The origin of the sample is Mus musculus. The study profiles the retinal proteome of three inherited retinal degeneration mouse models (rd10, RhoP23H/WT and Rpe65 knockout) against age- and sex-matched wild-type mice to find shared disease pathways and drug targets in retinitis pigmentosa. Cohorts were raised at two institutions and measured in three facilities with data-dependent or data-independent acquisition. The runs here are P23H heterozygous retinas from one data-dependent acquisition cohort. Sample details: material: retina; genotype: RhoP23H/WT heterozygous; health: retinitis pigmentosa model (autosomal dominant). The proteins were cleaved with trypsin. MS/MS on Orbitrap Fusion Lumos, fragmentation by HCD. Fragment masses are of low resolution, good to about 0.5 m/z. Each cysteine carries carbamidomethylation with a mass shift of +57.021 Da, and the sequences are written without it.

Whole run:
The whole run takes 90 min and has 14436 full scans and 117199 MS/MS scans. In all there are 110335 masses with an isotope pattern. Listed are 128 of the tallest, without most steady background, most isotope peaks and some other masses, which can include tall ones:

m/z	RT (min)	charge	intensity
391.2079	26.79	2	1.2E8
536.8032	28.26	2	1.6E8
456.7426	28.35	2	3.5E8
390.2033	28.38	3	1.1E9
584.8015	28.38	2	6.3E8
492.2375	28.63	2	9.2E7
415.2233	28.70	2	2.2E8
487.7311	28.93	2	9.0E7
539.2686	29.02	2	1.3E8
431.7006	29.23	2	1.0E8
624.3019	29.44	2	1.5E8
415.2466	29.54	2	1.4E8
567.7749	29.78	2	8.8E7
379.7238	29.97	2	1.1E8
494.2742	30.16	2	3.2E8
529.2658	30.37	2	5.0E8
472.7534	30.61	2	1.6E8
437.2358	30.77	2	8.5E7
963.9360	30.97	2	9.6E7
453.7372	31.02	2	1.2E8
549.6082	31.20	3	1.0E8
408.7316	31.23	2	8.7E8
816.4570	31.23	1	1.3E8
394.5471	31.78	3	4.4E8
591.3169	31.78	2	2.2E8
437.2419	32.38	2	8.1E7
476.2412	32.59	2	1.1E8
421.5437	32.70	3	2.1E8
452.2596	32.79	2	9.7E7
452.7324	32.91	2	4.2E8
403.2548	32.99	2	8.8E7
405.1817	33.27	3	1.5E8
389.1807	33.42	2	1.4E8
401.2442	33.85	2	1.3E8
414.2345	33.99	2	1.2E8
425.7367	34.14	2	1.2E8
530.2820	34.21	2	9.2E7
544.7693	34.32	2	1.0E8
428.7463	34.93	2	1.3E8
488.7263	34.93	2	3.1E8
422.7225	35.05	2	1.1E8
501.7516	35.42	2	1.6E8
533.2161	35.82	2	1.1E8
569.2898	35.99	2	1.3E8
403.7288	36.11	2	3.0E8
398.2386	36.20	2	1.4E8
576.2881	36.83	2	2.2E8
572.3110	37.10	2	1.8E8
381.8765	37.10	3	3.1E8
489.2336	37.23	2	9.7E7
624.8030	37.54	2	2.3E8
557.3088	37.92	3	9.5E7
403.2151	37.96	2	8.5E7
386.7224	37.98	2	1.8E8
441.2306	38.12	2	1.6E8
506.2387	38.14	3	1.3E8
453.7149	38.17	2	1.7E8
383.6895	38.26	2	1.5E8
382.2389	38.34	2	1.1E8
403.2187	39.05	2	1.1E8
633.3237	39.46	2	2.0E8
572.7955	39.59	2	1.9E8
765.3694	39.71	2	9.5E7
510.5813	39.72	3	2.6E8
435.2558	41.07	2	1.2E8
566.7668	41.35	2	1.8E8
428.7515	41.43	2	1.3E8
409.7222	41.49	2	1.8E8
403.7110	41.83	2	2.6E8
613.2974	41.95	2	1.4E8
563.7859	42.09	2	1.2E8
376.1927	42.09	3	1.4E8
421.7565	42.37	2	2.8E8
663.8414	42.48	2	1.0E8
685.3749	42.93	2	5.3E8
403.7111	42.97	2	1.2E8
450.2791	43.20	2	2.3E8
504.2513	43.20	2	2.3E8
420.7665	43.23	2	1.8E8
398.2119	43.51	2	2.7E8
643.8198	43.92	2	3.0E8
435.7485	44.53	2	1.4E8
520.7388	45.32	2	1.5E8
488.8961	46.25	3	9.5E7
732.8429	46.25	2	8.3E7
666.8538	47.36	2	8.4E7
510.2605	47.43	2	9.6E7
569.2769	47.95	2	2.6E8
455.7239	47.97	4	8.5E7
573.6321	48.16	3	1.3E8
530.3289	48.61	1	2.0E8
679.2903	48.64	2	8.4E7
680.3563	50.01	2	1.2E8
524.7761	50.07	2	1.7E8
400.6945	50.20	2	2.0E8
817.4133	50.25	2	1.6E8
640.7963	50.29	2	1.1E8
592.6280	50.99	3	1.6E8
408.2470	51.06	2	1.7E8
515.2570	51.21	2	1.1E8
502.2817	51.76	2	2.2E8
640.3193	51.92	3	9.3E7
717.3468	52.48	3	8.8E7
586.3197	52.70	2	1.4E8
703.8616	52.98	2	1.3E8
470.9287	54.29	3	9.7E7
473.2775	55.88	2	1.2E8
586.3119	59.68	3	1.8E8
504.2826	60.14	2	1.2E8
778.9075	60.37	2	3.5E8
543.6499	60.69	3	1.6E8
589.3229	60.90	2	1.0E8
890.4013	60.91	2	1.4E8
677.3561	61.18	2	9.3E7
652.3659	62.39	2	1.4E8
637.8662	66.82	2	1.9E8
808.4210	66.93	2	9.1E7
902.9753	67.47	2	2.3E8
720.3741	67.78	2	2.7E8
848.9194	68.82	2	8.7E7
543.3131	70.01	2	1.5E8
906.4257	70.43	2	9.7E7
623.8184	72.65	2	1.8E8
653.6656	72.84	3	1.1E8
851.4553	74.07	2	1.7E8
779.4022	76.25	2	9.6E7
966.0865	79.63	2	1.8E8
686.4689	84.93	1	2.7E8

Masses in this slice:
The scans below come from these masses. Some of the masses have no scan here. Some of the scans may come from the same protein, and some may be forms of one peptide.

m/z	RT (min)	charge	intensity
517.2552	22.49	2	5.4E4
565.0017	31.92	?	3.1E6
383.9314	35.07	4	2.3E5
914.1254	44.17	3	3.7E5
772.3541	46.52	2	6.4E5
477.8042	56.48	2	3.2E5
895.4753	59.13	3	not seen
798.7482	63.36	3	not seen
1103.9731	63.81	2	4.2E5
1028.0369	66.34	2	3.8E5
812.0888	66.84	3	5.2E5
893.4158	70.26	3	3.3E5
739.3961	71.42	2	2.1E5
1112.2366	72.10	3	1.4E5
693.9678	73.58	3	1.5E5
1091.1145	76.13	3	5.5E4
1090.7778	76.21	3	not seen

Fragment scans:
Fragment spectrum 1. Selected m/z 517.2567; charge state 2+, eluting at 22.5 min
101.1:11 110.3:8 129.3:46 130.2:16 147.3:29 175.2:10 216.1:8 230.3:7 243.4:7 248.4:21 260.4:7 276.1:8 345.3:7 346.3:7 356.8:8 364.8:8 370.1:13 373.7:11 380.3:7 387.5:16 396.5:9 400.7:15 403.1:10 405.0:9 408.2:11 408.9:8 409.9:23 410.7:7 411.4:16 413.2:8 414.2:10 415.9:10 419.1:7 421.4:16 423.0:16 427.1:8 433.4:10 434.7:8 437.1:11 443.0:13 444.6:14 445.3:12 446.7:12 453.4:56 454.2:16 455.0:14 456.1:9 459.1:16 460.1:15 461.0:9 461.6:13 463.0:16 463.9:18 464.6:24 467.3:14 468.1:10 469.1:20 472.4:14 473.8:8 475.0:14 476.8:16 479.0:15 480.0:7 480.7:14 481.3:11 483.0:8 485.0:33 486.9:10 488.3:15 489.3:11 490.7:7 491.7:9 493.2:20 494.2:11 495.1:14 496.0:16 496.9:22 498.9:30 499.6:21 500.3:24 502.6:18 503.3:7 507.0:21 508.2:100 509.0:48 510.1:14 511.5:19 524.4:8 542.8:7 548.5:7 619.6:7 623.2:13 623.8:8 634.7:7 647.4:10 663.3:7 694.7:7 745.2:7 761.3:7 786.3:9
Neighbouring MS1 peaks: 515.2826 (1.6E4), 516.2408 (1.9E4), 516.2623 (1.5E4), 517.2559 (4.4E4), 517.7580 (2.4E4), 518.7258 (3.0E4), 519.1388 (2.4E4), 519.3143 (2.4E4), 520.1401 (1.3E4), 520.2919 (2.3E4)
Marked peaks:
m/z 147.3: y1 +K
m/z 248.4: y2 +T
m/z 411.4: y3 +Y
m/z 647.4: y5 +HV
m/z 453.4: y8^2 +SGN
m/z 129.3: b2 +GA
m/z 216.1: b3 +S
m/z 387.5: b5 +GN
m/z 524.4: b6 +H
m/z 230.3: y2-18
m/z 508.2: prec-18^2
m/z 110.3: imm(H)
Candidate: GASGNHVYTK (confidence 0.99)

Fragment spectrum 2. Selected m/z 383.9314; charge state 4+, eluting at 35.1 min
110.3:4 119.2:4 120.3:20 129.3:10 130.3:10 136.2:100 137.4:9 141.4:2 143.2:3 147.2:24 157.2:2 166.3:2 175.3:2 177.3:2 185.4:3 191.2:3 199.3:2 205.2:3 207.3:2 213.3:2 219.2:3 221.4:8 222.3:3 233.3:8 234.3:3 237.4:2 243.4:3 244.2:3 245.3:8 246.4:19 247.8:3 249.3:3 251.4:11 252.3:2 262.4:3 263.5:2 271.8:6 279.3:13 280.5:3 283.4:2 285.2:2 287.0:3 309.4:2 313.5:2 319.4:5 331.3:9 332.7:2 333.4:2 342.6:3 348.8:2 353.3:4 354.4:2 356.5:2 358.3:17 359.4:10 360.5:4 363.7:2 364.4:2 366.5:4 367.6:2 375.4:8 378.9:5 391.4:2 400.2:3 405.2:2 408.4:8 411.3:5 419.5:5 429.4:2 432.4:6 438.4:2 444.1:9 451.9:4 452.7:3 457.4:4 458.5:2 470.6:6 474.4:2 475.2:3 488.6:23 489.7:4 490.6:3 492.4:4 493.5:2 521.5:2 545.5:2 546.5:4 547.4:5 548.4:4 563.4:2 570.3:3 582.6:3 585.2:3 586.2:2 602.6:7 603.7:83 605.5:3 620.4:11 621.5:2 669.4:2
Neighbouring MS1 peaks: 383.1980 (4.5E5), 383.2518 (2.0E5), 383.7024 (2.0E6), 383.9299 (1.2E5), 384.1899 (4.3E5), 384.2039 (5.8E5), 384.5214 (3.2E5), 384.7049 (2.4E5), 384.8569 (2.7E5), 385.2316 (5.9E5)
Marked peaks:
m/z 147.2: y1 +K
m/z 492.4: b4
m/z 129.3: y1-18
m/z 130.3: y1-17
m/z 620.4: b5 or b10^2
m/z 136.2: imm(Y)
Candidate: EYAQQVKDYNM[Oxidation]K (confidence 0.90)

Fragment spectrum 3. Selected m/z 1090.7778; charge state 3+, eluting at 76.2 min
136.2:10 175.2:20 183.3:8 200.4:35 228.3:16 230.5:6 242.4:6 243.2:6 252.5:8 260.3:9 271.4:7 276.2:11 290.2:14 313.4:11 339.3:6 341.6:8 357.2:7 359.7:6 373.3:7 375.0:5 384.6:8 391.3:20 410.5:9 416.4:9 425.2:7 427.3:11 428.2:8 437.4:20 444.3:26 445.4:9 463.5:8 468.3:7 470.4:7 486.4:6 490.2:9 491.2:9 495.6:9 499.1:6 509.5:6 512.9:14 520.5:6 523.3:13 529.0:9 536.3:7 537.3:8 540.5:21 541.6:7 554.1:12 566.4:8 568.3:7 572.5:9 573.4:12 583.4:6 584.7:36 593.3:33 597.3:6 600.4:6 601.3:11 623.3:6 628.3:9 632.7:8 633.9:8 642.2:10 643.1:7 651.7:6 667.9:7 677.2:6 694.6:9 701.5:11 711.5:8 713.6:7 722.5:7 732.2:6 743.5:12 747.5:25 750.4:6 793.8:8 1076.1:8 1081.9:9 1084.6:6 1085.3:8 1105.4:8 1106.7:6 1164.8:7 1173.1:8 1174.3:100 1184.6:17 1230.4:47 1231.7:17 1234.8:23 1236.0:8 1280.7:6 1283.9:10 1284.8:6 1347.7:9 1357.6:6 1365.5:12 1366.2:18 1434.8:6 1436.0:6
Marked peaks:
m/z 175.2: y1 +R
m/z 290.2: y2 +D
m/z 437.4: y3 +F
m/z 584.7: y4 +F
m/z 747.5: y5 +Y
m/z 1234.8: y9
m/z 1347.7: y10 +L
m/z 1434.8: y11 +S
m/z 1164.8: y18^2
m/z 276.2: b2 +DC
m/z 628.3: b5 +NTH
m/z 743.5: b6 +D
m/z 529.0: b9^2 +SLL
m/z 1184.6: b10 +Q
m/z 722.5: b12^2 +VC
m/z 566.4: y4-18
m/z 373.3: b3-17
m/z 136.2: imm(Y)
m/z 1436.0: y11 iso1
Candidate: DCNTHDSLLQVCDDYSLEDNEYFFDR (confidence 0.99)

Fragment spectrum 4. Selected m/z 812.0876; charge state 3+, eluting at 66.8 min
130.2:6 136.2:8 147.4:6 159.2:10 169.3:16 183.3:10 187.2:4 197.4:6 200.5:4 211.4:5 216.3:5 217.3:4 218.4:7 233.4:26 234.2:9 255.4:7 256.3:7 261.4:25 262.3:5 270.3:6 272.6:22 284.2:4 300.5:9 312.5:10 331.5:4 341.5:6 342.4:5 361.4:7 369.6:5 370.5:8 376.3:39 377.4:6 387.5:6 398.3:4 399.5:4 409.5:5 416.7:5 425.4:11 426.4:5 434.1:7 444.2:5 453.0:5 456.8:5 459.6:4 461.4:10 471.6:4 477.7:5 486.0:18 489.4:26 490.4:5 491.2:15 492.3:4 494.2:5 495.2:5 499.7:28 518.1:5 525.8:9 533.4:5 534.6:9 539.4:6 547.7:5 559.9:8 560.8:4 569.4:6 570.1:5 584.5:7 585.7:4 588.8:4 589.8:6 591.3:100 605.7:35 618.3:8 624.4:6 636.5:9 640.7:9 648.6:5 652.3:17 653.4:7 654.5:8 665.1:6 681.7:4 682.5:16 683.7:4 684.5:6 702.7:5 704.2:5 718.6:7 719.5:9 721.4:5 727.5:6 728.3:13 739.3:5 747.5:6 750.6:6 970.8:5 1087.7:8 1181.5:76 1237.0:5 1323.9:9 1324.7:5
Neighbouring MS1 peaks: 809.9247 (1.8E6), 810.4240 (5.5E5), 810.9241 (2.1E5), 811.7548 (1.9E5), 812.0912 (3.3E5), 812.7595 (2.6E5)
Marked peaks:
m/z 147.4: y1 +K
m/z 218.4: y2 +A
m/z 331.5: y3 +L
m/z 499.7: y5 +PA
m/z 636.5: y6 +H
m/z 750.6: y7 +N
m/z 970.8: y9 +GY
m/z 486.0: y9^2
m/z 591.3: y11^2 +PI
m/z 640.7: y12^2 +V
m/z 727.5: y14^2 +SS
m/z 261.4: b2 +M[Oxidation]L
m/z 376.3: b3 +D
m/z 489.4: b4 +L
m/z 652.3: b5 +Y
m/z 739.3: b6 +S
m/z 491.2: b8^2 +QI
m/z 534.6: b9^2 +S
m/z 233.4: a2
m/z 461.4: a4
m/z 136.2: imm(Y)
m/z 377.4: b3 iso1
m/z 490.4: b4 iso1
m/z 653.4: b5 iso1
Candidate: M[Oxidation]LDLYSQISSVPIGYNHPALAK with an M+1 precursor (confidence 0.25); alternatively M[Oxidation]LDLYSQISSVPIGYN[Deamidated]HPALAK (confidence 0.25); alternatively something else (confidence 0.50)
The extra dalton could be deamidation or an isotope peak.

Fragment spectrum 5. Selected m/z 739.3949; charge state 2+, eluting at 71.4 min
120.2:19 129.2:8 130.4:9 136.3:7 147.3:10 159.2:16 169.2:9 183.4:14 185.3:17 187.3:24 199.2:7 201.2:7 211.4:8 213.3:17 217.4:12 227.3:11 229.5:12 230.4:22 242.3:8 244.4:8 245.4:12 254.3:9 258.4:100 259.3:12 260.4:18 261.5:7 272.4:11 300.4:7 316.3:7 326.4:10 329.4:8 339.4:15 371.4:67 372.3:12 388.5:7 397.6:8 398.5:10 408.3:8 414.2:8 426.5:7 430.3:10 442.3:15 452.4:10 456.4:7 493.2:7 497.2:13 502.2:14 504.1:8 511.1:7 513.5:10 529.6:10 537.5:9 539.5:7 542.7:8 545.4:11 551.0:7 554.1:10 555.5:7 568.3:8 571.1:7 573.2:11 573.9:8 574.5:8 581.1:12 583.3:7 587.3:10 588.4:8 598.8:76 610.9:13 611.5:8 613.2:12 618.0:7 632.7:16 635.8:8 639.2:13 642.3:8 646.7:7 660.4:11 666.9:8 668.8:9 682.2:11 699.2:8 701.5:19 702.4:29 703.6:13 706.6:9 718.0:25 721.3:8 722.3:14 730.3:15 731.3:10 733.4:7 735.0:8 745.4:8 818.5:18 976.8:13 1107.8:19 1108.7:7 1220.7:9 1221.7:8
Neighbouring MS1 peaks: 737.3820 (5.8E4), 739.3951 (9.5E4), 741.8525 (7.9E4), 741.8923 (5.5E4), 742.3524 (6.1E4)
Marked peaks:
m/z 147.3: y1 +K
m/z 260.4: y2 +L
m/z 388.5: y3 +Q
m/z 598.8: y5 +PL
m/z 818.5: y7 +GY
m/z 976.8: y9 +AS
m/z 1107.8: y10 +M
m/z 1220.7: y11 +L
m/z 258.4: b2 +AW
m/z 371.4: b3 +L
m/z 660.4: b6 +MAS
m/z 129.2: y1-18
m/z 242.3: y2-18
m/z 555.5: b5-18
m/z 230.4: a2
m/z 136.3: imm(Y)
m/z 159.2: imm(W)
m/z 372.3: b3 iso1
m/z 1108.7: y10 iso1
m/z 1221.7: y11 iso1
Candidate: AWLMASGYPLQLK (confidence 0.99)

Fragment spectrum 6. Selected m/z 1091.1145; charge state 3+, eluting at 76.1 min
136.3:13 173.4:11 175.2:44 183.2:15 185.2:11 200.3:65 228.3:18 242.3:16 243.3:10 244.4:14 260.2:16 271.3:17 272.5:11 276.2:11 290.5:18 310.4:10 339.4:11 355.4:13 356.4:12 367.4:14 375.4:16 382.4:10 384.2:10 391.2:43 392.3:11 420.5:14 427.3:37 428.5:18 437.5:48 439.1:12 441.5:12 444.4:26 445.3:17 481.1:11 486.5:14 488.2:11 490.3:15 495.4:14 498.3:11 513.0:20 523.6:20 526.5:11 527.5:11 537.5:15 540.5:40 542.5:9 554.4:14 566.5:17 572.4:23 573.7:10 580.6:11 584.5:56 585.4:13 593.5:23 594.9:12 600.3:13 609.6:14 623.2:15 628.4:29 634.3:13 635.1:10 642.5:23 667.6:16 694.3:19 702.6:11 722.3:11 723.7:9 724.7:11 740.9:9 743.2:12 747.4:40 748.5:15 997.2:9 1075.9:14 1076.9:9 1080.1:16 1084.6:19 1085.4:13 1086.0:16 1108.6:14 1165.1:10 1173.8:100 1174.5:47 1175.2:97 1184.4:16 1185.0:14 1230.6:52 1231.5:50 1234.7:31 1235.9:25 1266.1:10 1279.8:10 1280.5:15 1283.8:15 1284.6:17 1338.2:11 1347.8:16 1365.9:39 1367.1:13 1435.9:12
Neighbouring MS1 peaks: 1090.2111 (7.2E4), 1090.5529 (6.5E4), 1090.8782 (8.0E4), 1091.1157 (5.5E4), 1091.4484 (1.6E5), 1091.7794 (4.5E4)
Marked peaks:
m/z 175.2: y1 +R
m/z 290.5: y2 +D
m/z 437.5: y3 +F
m/z 584.5: y4 +F
m/z 747.4: y5 +Y
m/z 439.1: y6^2 +E
m/z 1234.7: y9 +EDN
m/z 1347.8: y10 +L
m/z 276.2: b2 +DC
m/z 628.4: b5 +NTH
m/z 743.2: b6 +D
m/z 1283.8: b11
m/z 642.5: b11^2
m/z 566.5: y4-18
m/z 136.3: imm(Y)
m/z 585.4: y4 iso1
m/z 748.5: y5 iso1
m/z 1235.9: y9 iso1
Candidate: DCNTHDSLLQVCDDYSLEDNEYFFDR with an M+1 precursor (confidence 0.85); alternatively something else (confidence 0.15)

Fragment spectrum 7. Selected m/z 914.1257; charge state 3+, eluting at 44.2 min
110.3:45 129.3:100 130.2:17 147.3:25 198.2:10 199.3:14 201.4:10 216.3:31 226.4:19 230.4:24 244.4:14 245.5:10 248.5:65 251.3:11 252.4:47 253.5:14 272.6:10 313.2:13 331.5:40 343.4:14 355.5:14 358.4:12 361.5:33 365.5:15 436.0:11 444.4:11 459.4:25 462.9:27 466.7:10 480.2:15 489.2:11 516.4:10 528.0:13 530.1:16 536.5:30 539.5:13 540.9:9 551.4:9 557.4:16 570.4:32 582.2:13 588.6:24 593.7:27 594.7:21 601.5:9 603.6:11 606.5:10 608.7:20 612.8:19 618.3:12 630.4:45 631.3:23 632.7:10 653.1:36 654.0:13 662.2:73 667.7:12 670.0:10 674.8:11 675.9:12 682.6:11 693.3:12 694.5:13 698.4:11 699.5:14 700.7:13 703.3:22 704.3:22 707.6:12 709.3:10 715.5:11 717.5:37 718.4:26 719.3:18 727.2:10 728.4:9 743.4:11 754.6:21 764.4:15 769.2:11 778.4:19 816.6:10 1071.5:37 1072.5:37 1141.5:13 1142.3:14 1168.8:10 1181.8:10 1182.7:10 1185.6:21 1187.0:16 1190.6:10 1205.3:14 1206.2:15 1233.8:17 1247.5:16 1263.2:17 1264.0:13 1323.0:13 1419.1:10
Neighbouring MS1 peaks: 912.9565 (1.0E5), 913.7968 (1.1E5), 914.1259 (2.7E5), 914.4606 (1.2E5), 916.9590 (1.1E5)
Marked peaks:
m/z 147.3: y1 +K
m/z 248.5: y2 +T
m/z 361.5: y3 +L
m/z 630.4: y6 +PAT
m/z 717.5: y7 +S
m/z 1071.5: y10 +PQE
m/z 536.5: y10^2
m/z 1185.6: y11 +N
m/z 593.7: y11^2
m/z 1323.0: y12 +H
m/z 662.2: y12^2
m/z 1141.5: y21^2
m/z 1205.3: y22^2 +K
m/z 216.3: b2 +SK
m/z 331.5: b3 +D
m/z 459.4: b4 +K
m/z 588.6: b5 +E
m/z 703.3: b6 +D
m/z 816.6: b7 +L
m/z 1233.8: b11
m/z 653.1: b12^2 +A
m/z 778.4: b14^2 +LH
m/z 129.3: y1-18
m/z 516.4: y5-17
m/z 699.5: y7-18
m/z 198.2: b2-18
m/z 199.3: b2-17
m/z 313.2: b3-18
m/z 570.4: b5-18
m/z 230.4: b4^2 or y2-18
m/z 343.4: y3-18 or b6-18^2
m/z 110.3: imm(H)
m/z 631.3: y6 iso1
Candidate: SKDKEDLVCSAALHNPQESPATLTK with an M+1 precursor (confidence 0.50); alternatively SKDKEDLVCSAALHN[Deamidated]PQESPATLTK (confidence 0.10); alternatively SKDKEDLVCSAALHNPQ[Deamidated]ESPATLTK (confidence 0.05); alternatively something else (confidence 0.35)

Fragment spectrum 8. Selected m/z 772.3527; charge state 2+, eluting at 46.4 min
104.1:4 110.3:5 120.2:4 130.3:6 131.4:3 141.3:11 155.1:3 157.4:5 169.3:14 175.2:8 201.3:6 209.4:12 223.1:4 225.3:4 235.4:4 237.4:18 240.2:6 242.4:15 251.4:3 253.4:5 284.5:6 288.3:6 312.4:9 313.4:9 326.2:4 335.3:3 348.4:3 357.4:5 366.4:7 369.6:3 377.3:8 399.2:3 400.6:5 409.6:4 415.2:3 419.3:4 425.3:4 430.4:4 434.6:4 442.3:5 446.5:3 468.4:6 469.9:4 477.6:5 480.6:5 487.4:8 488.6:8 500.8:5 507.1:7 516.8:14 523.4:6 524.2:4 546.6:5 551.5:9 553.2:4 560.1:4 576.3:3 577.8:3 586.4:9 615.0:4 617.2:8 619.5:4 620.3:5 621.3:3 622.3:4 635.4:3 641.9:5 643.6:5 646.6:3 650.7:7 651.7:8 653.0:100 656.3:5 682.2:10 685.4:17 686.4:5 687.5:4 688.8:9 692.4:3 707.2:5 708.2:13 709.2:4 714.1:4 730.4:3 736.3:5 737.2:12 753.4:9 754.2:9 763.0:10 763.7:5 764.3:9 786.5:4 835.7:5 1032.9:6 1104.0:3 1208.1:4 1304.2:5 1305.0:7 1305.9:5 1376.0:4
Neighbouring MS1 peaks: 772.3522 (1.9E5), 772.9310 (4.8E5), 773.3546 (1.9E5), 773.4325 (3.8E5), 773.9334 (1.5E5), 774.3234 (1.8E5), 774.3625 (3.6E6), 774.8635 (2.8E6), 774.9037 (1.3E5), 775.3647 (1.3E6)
Marked peaks:
m/z 175.2: y1 +R
m/z 335.3: y2 +C
m/z 620.3: y4 +WV
m/z 707.2: y5 +S
m/z 653.0: y12^2
m/z 737.2: y14^2 +PA
m/z 169.3: b2 +AP
m/z 240.2: b3 +A
m/z 523.4: b6 +PGE
m/z 141.3: a2
m/z 764.3: prec-17^2
Candidate: APAPGEGEGASWVCR (confidence 0.99)

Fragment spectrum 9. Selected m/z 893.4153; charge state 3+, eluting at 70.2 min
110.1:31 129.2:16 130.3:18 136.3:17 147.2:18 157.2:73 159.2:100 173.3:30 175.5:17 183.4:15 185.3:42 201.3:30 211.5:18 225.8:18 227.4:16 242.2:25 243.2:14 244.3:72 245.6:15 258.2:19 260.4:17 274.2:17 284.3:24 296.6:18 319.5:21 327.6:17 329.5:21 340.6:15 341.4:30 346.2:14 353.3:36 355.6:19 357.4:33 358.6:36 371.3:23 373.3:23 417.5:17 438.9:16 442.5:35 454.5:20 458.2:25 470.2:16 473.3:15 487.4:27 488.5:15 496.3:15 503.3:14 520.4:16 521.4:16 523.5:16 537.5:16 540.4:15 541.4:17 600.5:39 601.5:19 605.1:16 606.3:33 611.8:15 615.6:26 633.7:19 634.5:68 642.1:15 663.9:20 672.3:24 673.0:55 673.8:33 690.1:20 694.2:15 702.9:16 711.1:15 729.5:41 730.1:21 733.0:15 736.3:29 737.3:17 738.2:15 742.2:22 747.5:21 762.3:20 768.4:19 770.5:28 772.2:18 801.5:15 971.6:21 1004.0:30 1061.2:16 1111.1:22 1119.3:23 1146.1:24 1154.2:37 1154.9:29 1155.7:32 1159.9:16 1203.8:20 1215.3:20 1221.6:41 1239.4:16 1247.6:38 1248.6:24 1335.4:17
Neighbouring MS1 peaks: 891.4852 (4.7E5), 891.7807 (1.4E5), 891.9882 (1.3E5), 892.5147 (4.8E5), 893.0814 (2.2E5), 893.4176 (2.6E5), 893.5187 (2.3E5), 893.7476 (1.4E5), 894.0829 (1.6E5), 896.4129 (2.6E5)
Marked peaks: no ion series assigned
Candidate: unidentified

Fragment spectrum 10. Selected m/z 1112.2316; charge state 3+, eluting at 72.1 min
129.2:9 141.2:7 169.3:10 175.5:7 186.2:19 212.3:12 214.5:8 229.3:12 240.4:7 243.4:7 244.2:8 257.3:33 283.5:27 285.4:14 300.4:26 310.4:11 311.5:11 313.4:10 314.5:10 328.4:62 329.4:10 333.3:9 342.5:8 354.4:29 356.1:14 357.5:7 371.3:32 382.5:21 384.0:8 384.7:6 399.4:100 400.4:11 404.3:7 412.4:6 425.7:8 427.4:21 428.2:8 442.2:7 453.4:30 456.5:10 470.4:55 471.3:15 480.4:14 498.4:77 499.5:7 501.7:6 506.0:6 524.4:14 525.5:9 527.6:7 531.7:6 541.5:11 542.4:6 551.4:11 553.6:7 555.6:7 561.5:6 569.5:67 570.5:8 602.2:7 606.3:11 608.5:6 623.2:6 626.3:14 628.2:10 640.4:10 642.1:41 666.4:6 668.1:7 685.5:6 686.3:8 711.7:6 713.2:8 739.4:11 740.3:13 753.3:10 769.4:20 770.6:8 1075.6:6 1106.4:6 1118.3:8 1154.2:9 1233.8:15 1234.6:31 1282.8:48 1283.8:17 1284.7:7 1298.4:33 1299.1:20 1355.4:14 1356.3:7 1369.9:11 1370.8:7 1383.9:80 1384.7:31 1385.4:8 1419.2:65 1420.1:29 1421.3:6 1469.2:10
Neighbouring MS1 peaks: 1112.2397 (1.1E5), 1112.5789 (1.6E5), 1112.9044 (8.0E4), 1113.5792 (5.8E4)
Marked peaks: no ion series assigned
Candidate: no reliable match

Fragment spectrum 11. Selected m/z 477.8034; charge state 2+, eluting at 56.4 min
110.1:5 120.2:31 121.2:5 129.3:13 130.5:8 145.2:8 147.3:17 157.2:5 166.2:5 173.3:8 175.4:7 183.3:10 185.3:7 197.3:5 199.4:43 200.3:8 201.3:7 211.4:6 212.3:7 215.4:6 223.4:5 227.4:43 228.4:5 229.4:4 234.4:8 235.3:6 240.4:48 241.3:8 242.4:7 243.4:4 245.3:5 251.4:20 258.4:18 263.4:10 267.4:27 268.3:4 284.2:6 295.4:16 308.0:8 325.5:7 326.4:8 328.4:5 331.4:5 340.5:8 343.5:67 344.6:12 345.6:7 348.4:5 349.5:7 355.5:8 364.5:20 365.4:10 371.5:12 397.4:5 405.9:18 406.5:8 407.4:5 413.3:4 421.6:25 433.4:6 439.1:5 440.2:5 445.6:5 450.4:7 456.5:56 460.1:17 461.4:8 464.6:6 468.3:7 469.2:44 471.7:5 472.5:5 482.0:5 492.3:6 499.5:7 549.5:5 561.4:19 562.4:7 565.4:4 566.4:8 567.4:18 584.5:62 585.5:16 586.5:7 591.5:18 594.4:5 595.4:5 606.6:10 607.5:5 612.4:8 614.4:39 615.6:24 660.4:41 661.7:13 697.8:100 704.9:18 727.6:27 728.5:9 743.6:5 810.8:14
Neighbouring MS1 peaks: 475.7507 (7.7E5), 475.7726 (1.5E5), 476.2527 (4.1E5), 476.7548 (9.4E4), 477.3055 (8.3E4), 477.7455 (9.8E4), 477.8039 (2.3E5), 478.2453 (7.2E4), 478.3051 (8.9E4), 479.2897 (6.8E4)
Marked peaks:
m/z 147.3: y1 +K
m/z 343.5: y3 +PV
m/z 456.5: y4 +I
m/z 584.5: y5 +Q
m/z 697.8: y6 +L
m/z 810.8: y7 +L
m/z 145.2: b2 +GS
m/z 258.4: b3 +L
m/z 371.5: b4 +L
m/z 499.5: b5 +Q
m/z 612.4: b6 +I
m/z 129.3: y1-18
m/z 326.4: y3-17
m/z 240.4: b3-18
m/z 469.2: prec-18^2
m/z 585.5: y5 iso1
Candidate: GSLLQIPVK (confidence 0.99)

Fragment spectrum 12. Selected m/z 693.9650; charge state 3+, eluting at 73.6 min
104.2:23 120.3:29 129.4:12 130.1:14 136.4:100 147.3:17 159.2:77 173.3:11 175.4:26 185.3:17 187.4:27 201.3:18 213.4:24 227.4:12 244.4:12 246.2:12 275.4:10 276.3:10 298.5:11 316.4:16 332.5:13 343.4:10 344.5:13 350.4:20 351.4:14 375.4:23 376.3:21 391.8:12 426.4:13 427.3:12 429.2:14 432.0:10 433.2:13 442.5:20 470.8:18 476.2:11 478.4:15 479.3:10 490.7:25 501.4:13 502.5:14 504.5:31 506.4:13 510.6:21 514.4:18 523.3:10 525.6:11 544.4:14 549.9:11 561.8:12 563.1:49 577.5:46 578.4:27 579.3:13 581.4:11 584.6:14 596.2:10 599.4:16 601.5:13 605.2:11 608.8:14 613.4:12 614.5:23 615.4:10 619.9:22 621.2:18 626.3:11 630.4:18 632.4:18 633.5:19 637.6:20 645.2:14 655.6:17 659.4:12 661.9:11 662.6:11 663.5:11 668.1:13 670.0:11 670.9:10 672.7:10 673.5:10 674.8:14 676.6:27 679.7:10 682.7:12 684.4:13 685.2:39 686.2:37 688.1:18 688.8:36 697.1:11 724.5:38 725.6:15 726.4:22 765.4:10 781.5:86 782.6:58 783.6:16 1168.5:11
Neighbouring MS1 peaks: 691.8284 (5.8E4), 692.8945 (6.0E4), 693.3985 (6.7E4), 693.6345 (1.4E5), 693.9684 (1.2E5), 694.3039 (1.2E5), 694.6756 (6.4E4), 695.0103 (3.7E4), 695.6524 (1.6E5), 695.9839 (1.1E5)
Marked peaks:
m/z 175.4: y1 +R
m/z 375.4: y3 +SI
m/z 577.5: y5 +SD
m/z 724.5: y6 +F
m/z 781.5: y7 +G
m/z 549.9: y9^2 +WM
m/z 614.5: y10^2 +Q[Deamidated]
m/z 187.4: b2 +GE
m/z 350.4: b3 +Y
m/z 1168.5: b9
m/z 104.2: imm(M)
m/z 120.3: imm(F)
m/z 136.4: imm(Y)
m/z 159.2: imm(W)
Candidate: GEYPDYQQ[Deamidated]WMGFSDSIR (confidence 0.45); alternatively GEYPDYQ[Deamidated]QWMGFSDSIR (confidence 0.40)
The fragments leave the site open.

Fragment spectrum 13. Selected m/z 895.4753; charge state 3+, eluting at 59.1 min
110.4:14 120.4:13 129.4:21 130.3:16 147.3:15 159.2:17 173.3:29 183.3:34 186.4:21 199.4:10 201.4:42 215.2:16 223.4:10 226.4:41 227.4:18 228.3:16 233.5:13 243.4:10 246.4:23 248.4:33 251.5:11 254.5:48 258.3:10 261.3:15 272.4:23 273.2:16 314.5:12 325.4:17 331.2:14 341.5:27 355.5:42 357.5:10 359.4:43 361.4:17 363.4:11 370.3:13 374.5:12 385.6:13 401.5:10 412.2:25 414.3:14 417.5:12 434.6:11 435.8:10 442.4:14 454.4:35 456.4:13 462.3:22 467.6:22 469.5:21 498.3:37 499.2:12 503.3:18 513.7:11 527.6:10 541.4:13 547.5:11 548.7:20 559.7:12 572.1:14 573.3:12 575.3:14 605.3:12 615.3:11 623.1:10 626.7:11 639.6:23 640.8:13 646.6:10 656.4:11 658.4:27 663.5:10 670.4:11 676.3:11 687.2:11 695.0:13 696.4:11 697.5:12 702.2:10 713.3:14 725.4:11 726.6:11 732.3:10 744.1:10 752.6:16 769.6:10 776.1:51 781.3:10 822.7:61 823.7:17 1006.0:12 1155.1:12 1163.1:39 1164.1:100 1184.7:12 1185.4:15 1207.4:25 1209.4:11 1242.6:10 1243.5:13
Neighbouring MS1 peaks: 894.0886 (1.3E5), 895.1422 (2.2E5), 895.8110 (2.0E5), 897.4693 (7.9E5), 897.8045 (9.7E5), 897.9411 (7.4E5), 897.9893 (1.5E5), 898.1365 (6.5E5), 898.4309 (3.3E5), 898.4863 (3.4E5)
Marked peaks:
m/z 147.3: y1 +K
m/z 248.4: y2 +T
m/z 361.4: y3 +I
m/z 498.3: y4 +H
m/z 822.7: y7 +PNL
m/z 1184.7: y10 +SFQ
m/z 1163.1: y20^2
m/z 776.1: y20^3
m/z 1242.6: y22^2 +AS
m/z 201.4: b2 +LS
m/z 272.4: b3 +A
m/z 359.4: b4 +S
m/z 456.4: b5 +P
m/z 183.3: b2-18
m/z 341.5: b4-18
m/z 173.3: a2
m/z 110.4: imm(H)
m/z 120.4: imm(F)
m/z 499.2: y4 iso1
m/z 823.7: y7 iso1
Candidate: LSASPQEVGKPYLESFQPNLHITK with an M+1 precursor (confidence 0.85); alternatively something else (confidence 0.15)

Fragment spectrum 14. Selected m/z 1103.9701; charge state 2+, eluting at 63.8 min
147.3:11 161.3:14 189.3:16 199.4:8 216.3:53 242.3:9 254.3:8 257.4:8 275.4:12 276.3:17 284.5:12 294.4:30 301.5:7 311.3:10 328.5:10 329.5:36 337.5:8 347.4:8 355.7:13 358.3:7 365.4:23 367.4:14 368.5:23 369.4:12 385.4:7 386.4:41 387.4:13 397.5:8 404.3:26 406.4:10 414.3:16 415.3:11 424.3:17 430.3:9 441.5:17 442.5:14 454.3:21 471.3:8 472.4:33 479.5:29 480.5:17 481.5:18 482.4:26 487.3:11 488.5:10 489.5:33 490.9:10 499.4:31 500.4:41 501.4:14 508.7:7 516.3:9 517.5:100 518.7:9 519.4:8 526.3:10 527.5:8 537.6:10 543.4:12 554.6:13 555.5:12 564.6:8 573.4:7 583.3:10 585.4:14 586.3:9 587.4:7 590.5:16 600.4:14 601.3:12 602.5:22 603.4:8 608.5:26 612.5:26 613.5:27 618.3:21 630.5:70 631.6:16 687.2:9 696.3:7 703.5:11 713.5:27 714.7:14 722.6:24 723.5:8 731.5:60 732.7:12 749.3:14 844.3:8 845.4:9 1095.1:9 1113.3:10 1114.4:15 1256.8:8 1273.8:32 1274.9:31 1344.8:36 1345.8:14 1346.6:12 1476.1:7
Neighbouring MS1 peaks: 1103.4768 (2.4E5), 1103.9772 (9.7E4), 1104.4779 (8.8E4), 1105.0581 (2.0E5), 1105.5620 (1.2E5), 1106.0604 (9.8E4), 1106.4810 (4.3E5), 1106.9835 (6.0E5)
Marked peaks:
m/z 147.3: y1 +K
m/z 294.4: y2 +F
m/z 365.4: y3 +A
m/z 479.5: y4 +N
m/z 608.5: y5 +E
m/z 722.6: y6 +N
m/z 1273.8: y11
m/z 1344.8: y12 +A
m/z 189.3: b2 +GM
m/z 276.3: b3 +S
m/z 404.3: b4 +Q
m/z 517.5: b5 +L
m/z 630.5: b6 +I
m/z 731.5: b7 +T
m/z 347.4: y3-18
m/z 590.5: y5-18
m/z 1256.8: y11-17
m/z 386.4: b4-18
m/z 499.4: b5-18
m/z 500.4: b5-17
m/z 612.5: b6-18
m/z 613.5: b6-17
m/z 713.5: b7-18
m/z 161.3: a2
m/z 489.5: a5
m/z 602.5: a6
m/z 703.5: a7
m/z 501.4: b5-17 iso1
m/z 518.7: b5 iso1
m/z 631.6: b6 iso1
m/z 714.7: b7-18 iso1
m/z 723.5: y6 iso1
m/z 1274.9: y11 iso1
m/z 1345.8: y12 iso1
Candidate: GMSQLITMACGSCSNENAFK with an M+1 precursor (confidence 0.50); alternatively GMSQLITMACGSCSN[Deamidated]ENAFK (confidence 0.35); alternatively something else (confidence 0.15)
The extra dalton could be deamidation or an isotope peak.

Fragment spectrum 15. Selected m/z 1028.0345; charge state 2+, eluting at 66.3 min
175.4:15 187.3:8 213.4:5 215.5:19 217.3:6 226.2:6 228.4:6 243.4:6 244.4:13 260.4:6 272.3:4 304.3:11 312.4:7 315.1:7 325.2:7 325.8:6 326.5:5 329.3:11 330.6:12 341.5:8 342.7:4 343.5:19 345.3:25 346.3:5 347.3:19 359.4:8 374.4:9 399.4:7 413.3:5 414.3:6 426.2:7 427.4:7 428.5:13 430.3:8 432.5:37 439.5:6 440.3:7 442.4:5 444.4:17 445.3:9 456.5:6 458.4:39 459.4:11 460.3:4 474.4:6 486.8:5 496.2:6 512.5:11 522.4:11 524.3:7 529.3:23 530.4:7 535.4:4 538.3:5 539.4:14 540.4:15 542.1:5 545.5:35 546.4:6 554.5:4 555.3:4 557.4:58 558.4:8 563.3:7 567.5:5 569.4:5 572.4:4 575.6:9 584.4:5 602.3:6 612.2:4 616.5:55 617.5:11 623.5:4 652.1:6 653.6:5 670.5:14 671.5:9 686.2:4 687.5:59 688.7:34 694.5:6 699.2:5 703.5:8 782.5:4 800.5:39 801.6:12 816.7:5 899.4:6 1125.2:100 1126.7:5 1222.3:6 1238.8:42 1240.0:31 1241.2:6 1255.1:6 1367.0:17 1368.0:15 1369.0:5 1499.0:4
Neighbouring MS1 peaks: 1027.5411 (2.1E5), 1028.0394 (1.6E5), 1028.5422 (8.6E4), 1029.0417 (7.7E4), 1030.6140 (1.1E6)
Marked peaks:
m/z 175.4: y1 +R
m/z 304.3: y2 +E
m/z 432.5: y3 +Q
m/z 545.5: y4 +L
m/z 616.5: y5 +A
m/z 687.5: y6 +A
m/z 800.5: y7 +L
m/z 1499.0: y13
m/z 215.5: b2 +LT
m/z 330.6: b3 +D
m/z 458.4: b4 +Q
m/z 557.4: b5 +V
m/z 816.7: b7 +MQ
m/z 414.3: y3-18
m/z 312.4: b3-18
m/z 440.3: b4-18
m/z 539.4: b5-18
m/z 540.4: b5-17
m/z 1238.8: b11-17
m/z 187.3: a2
m/z 430.3: a4
m/z 529.3: a5
m/z 670.5: b6-18 or y6-17
m/z 459.4: b4 iso1
m/z 546.4: y4 iso1
m/z 558.4: b5 iso1
m/z 617.5: y5 iso1
m/z 688.7: y6 iso1
m/z 801.6: y7 iso1
Candidate: LTDQVMQNPQ[Deamidated]VLAALQER (confidence 0.90)

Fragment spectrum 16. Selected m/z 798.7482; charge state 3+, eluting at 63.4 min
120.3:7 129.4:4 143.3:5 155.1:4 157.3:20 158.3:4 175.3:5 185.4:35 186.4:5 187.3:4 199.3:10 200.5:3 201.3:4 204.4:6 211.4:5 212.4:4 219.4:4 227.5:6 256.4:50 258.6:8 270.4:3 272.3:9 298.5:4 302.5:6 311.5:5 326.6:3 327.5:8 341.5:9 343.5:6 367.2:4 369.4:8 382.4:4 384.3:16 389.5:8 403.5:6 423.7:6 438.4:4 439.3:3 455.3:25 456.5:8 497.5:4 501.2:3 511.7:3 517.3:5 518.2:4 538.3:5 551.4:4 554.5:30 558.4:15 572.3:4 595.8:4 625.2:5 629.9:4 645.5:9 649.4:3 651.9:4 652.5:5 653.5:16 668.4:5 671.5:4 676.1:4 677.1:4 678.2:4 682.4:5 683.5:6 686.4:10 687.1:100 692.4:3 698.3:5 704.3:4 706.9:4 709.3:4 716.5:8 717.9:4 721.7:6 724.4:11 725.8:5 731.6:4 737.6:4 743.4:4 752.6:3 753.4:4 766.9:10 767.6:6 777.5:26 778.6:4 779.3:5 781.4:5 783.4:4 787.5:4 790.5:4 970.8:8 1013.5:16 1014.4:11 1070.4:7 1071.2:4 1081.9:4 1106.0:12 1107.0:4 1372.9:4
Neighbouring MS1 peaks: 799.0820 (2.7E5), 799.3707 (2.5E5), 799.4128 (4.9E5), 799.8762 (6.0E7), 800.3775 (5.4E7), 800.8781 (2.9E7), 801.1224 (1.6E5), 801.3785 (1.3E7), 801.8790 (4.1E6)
Marked peaks:
m/z 175.3: y1 +R
m/z 272.3: y2 +P
m/z 343.5: y3 +A
m/z 777.5: y7
m/z 1013.5: y19^2
m/z 1070.4: y20^2 +L
m/z 1106.0: y21^2 +A
m/z 185.4: b2 +AL
m/z 256.4: b3 +A
m/z 369.4: b4 +L
m/z 438.4: b5-18
m/z 157.3: a2
m/z 724.4: b14^2 or b8
m/z 778.6: y7 iso1
Candidate: ALALSGPNVDLMHQAVPYSSAPR (confidence 0.99)

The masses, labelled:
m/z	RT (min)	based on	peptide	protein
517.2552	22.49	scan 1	GASGNHVYTK	A2m
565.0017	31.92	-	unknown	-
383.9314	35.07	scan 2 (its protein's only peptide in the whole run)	EYAQQVKDYNM[Oxidation]K	Jhy (rests on one peptide)
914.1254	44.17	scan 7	SKDKEDLVCSAALHNPQESPATLTK with an M+1 precursor (only a guess)	Rtn4, if the peptide is right
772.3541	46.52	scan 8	APAPGEGEGASWVCR	Phf1
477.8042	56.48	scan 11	GSLLQIPVK	Slc4a7
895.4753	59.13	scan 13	LSASPQEVGKPYLESFQPNLHITK with an M+1 precursor	Rtn4
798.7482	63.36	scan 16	ALALSGPNVDLMHQAVPYSSAPR	Crx
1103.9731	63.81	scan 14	GMSQLITMACGSCSNENAFK with an M+1 precursor (uncertain)	Abat
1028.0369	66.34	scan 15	LTDQVMQNPQ[Deamidated]VLAALQER	Nap1l4
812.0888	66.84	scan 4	M[Oxidation]LDLYSQISSVPIGYNHPALAK with an M+1 precursor (only a guess)	Abat, if the peptide is right
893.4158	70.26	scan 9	unknown	-
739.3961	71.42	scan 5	AWLMASGYPLQLK	Sugp2
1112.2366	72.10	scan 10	unknown	-
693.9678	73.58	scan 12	GEYPDYQQ[Deamidated]WMGFSDSIR (site uncertain)	Crygc (or a close relative)
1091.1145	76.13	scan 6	DCNTHDSLLQVCDDYSLEDNEYFFDR with an M+1 precursor	Kcnb1
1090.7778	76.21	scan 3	DCNTHDSLLQVCDDYSLEDNEYFFDR	Kcnb1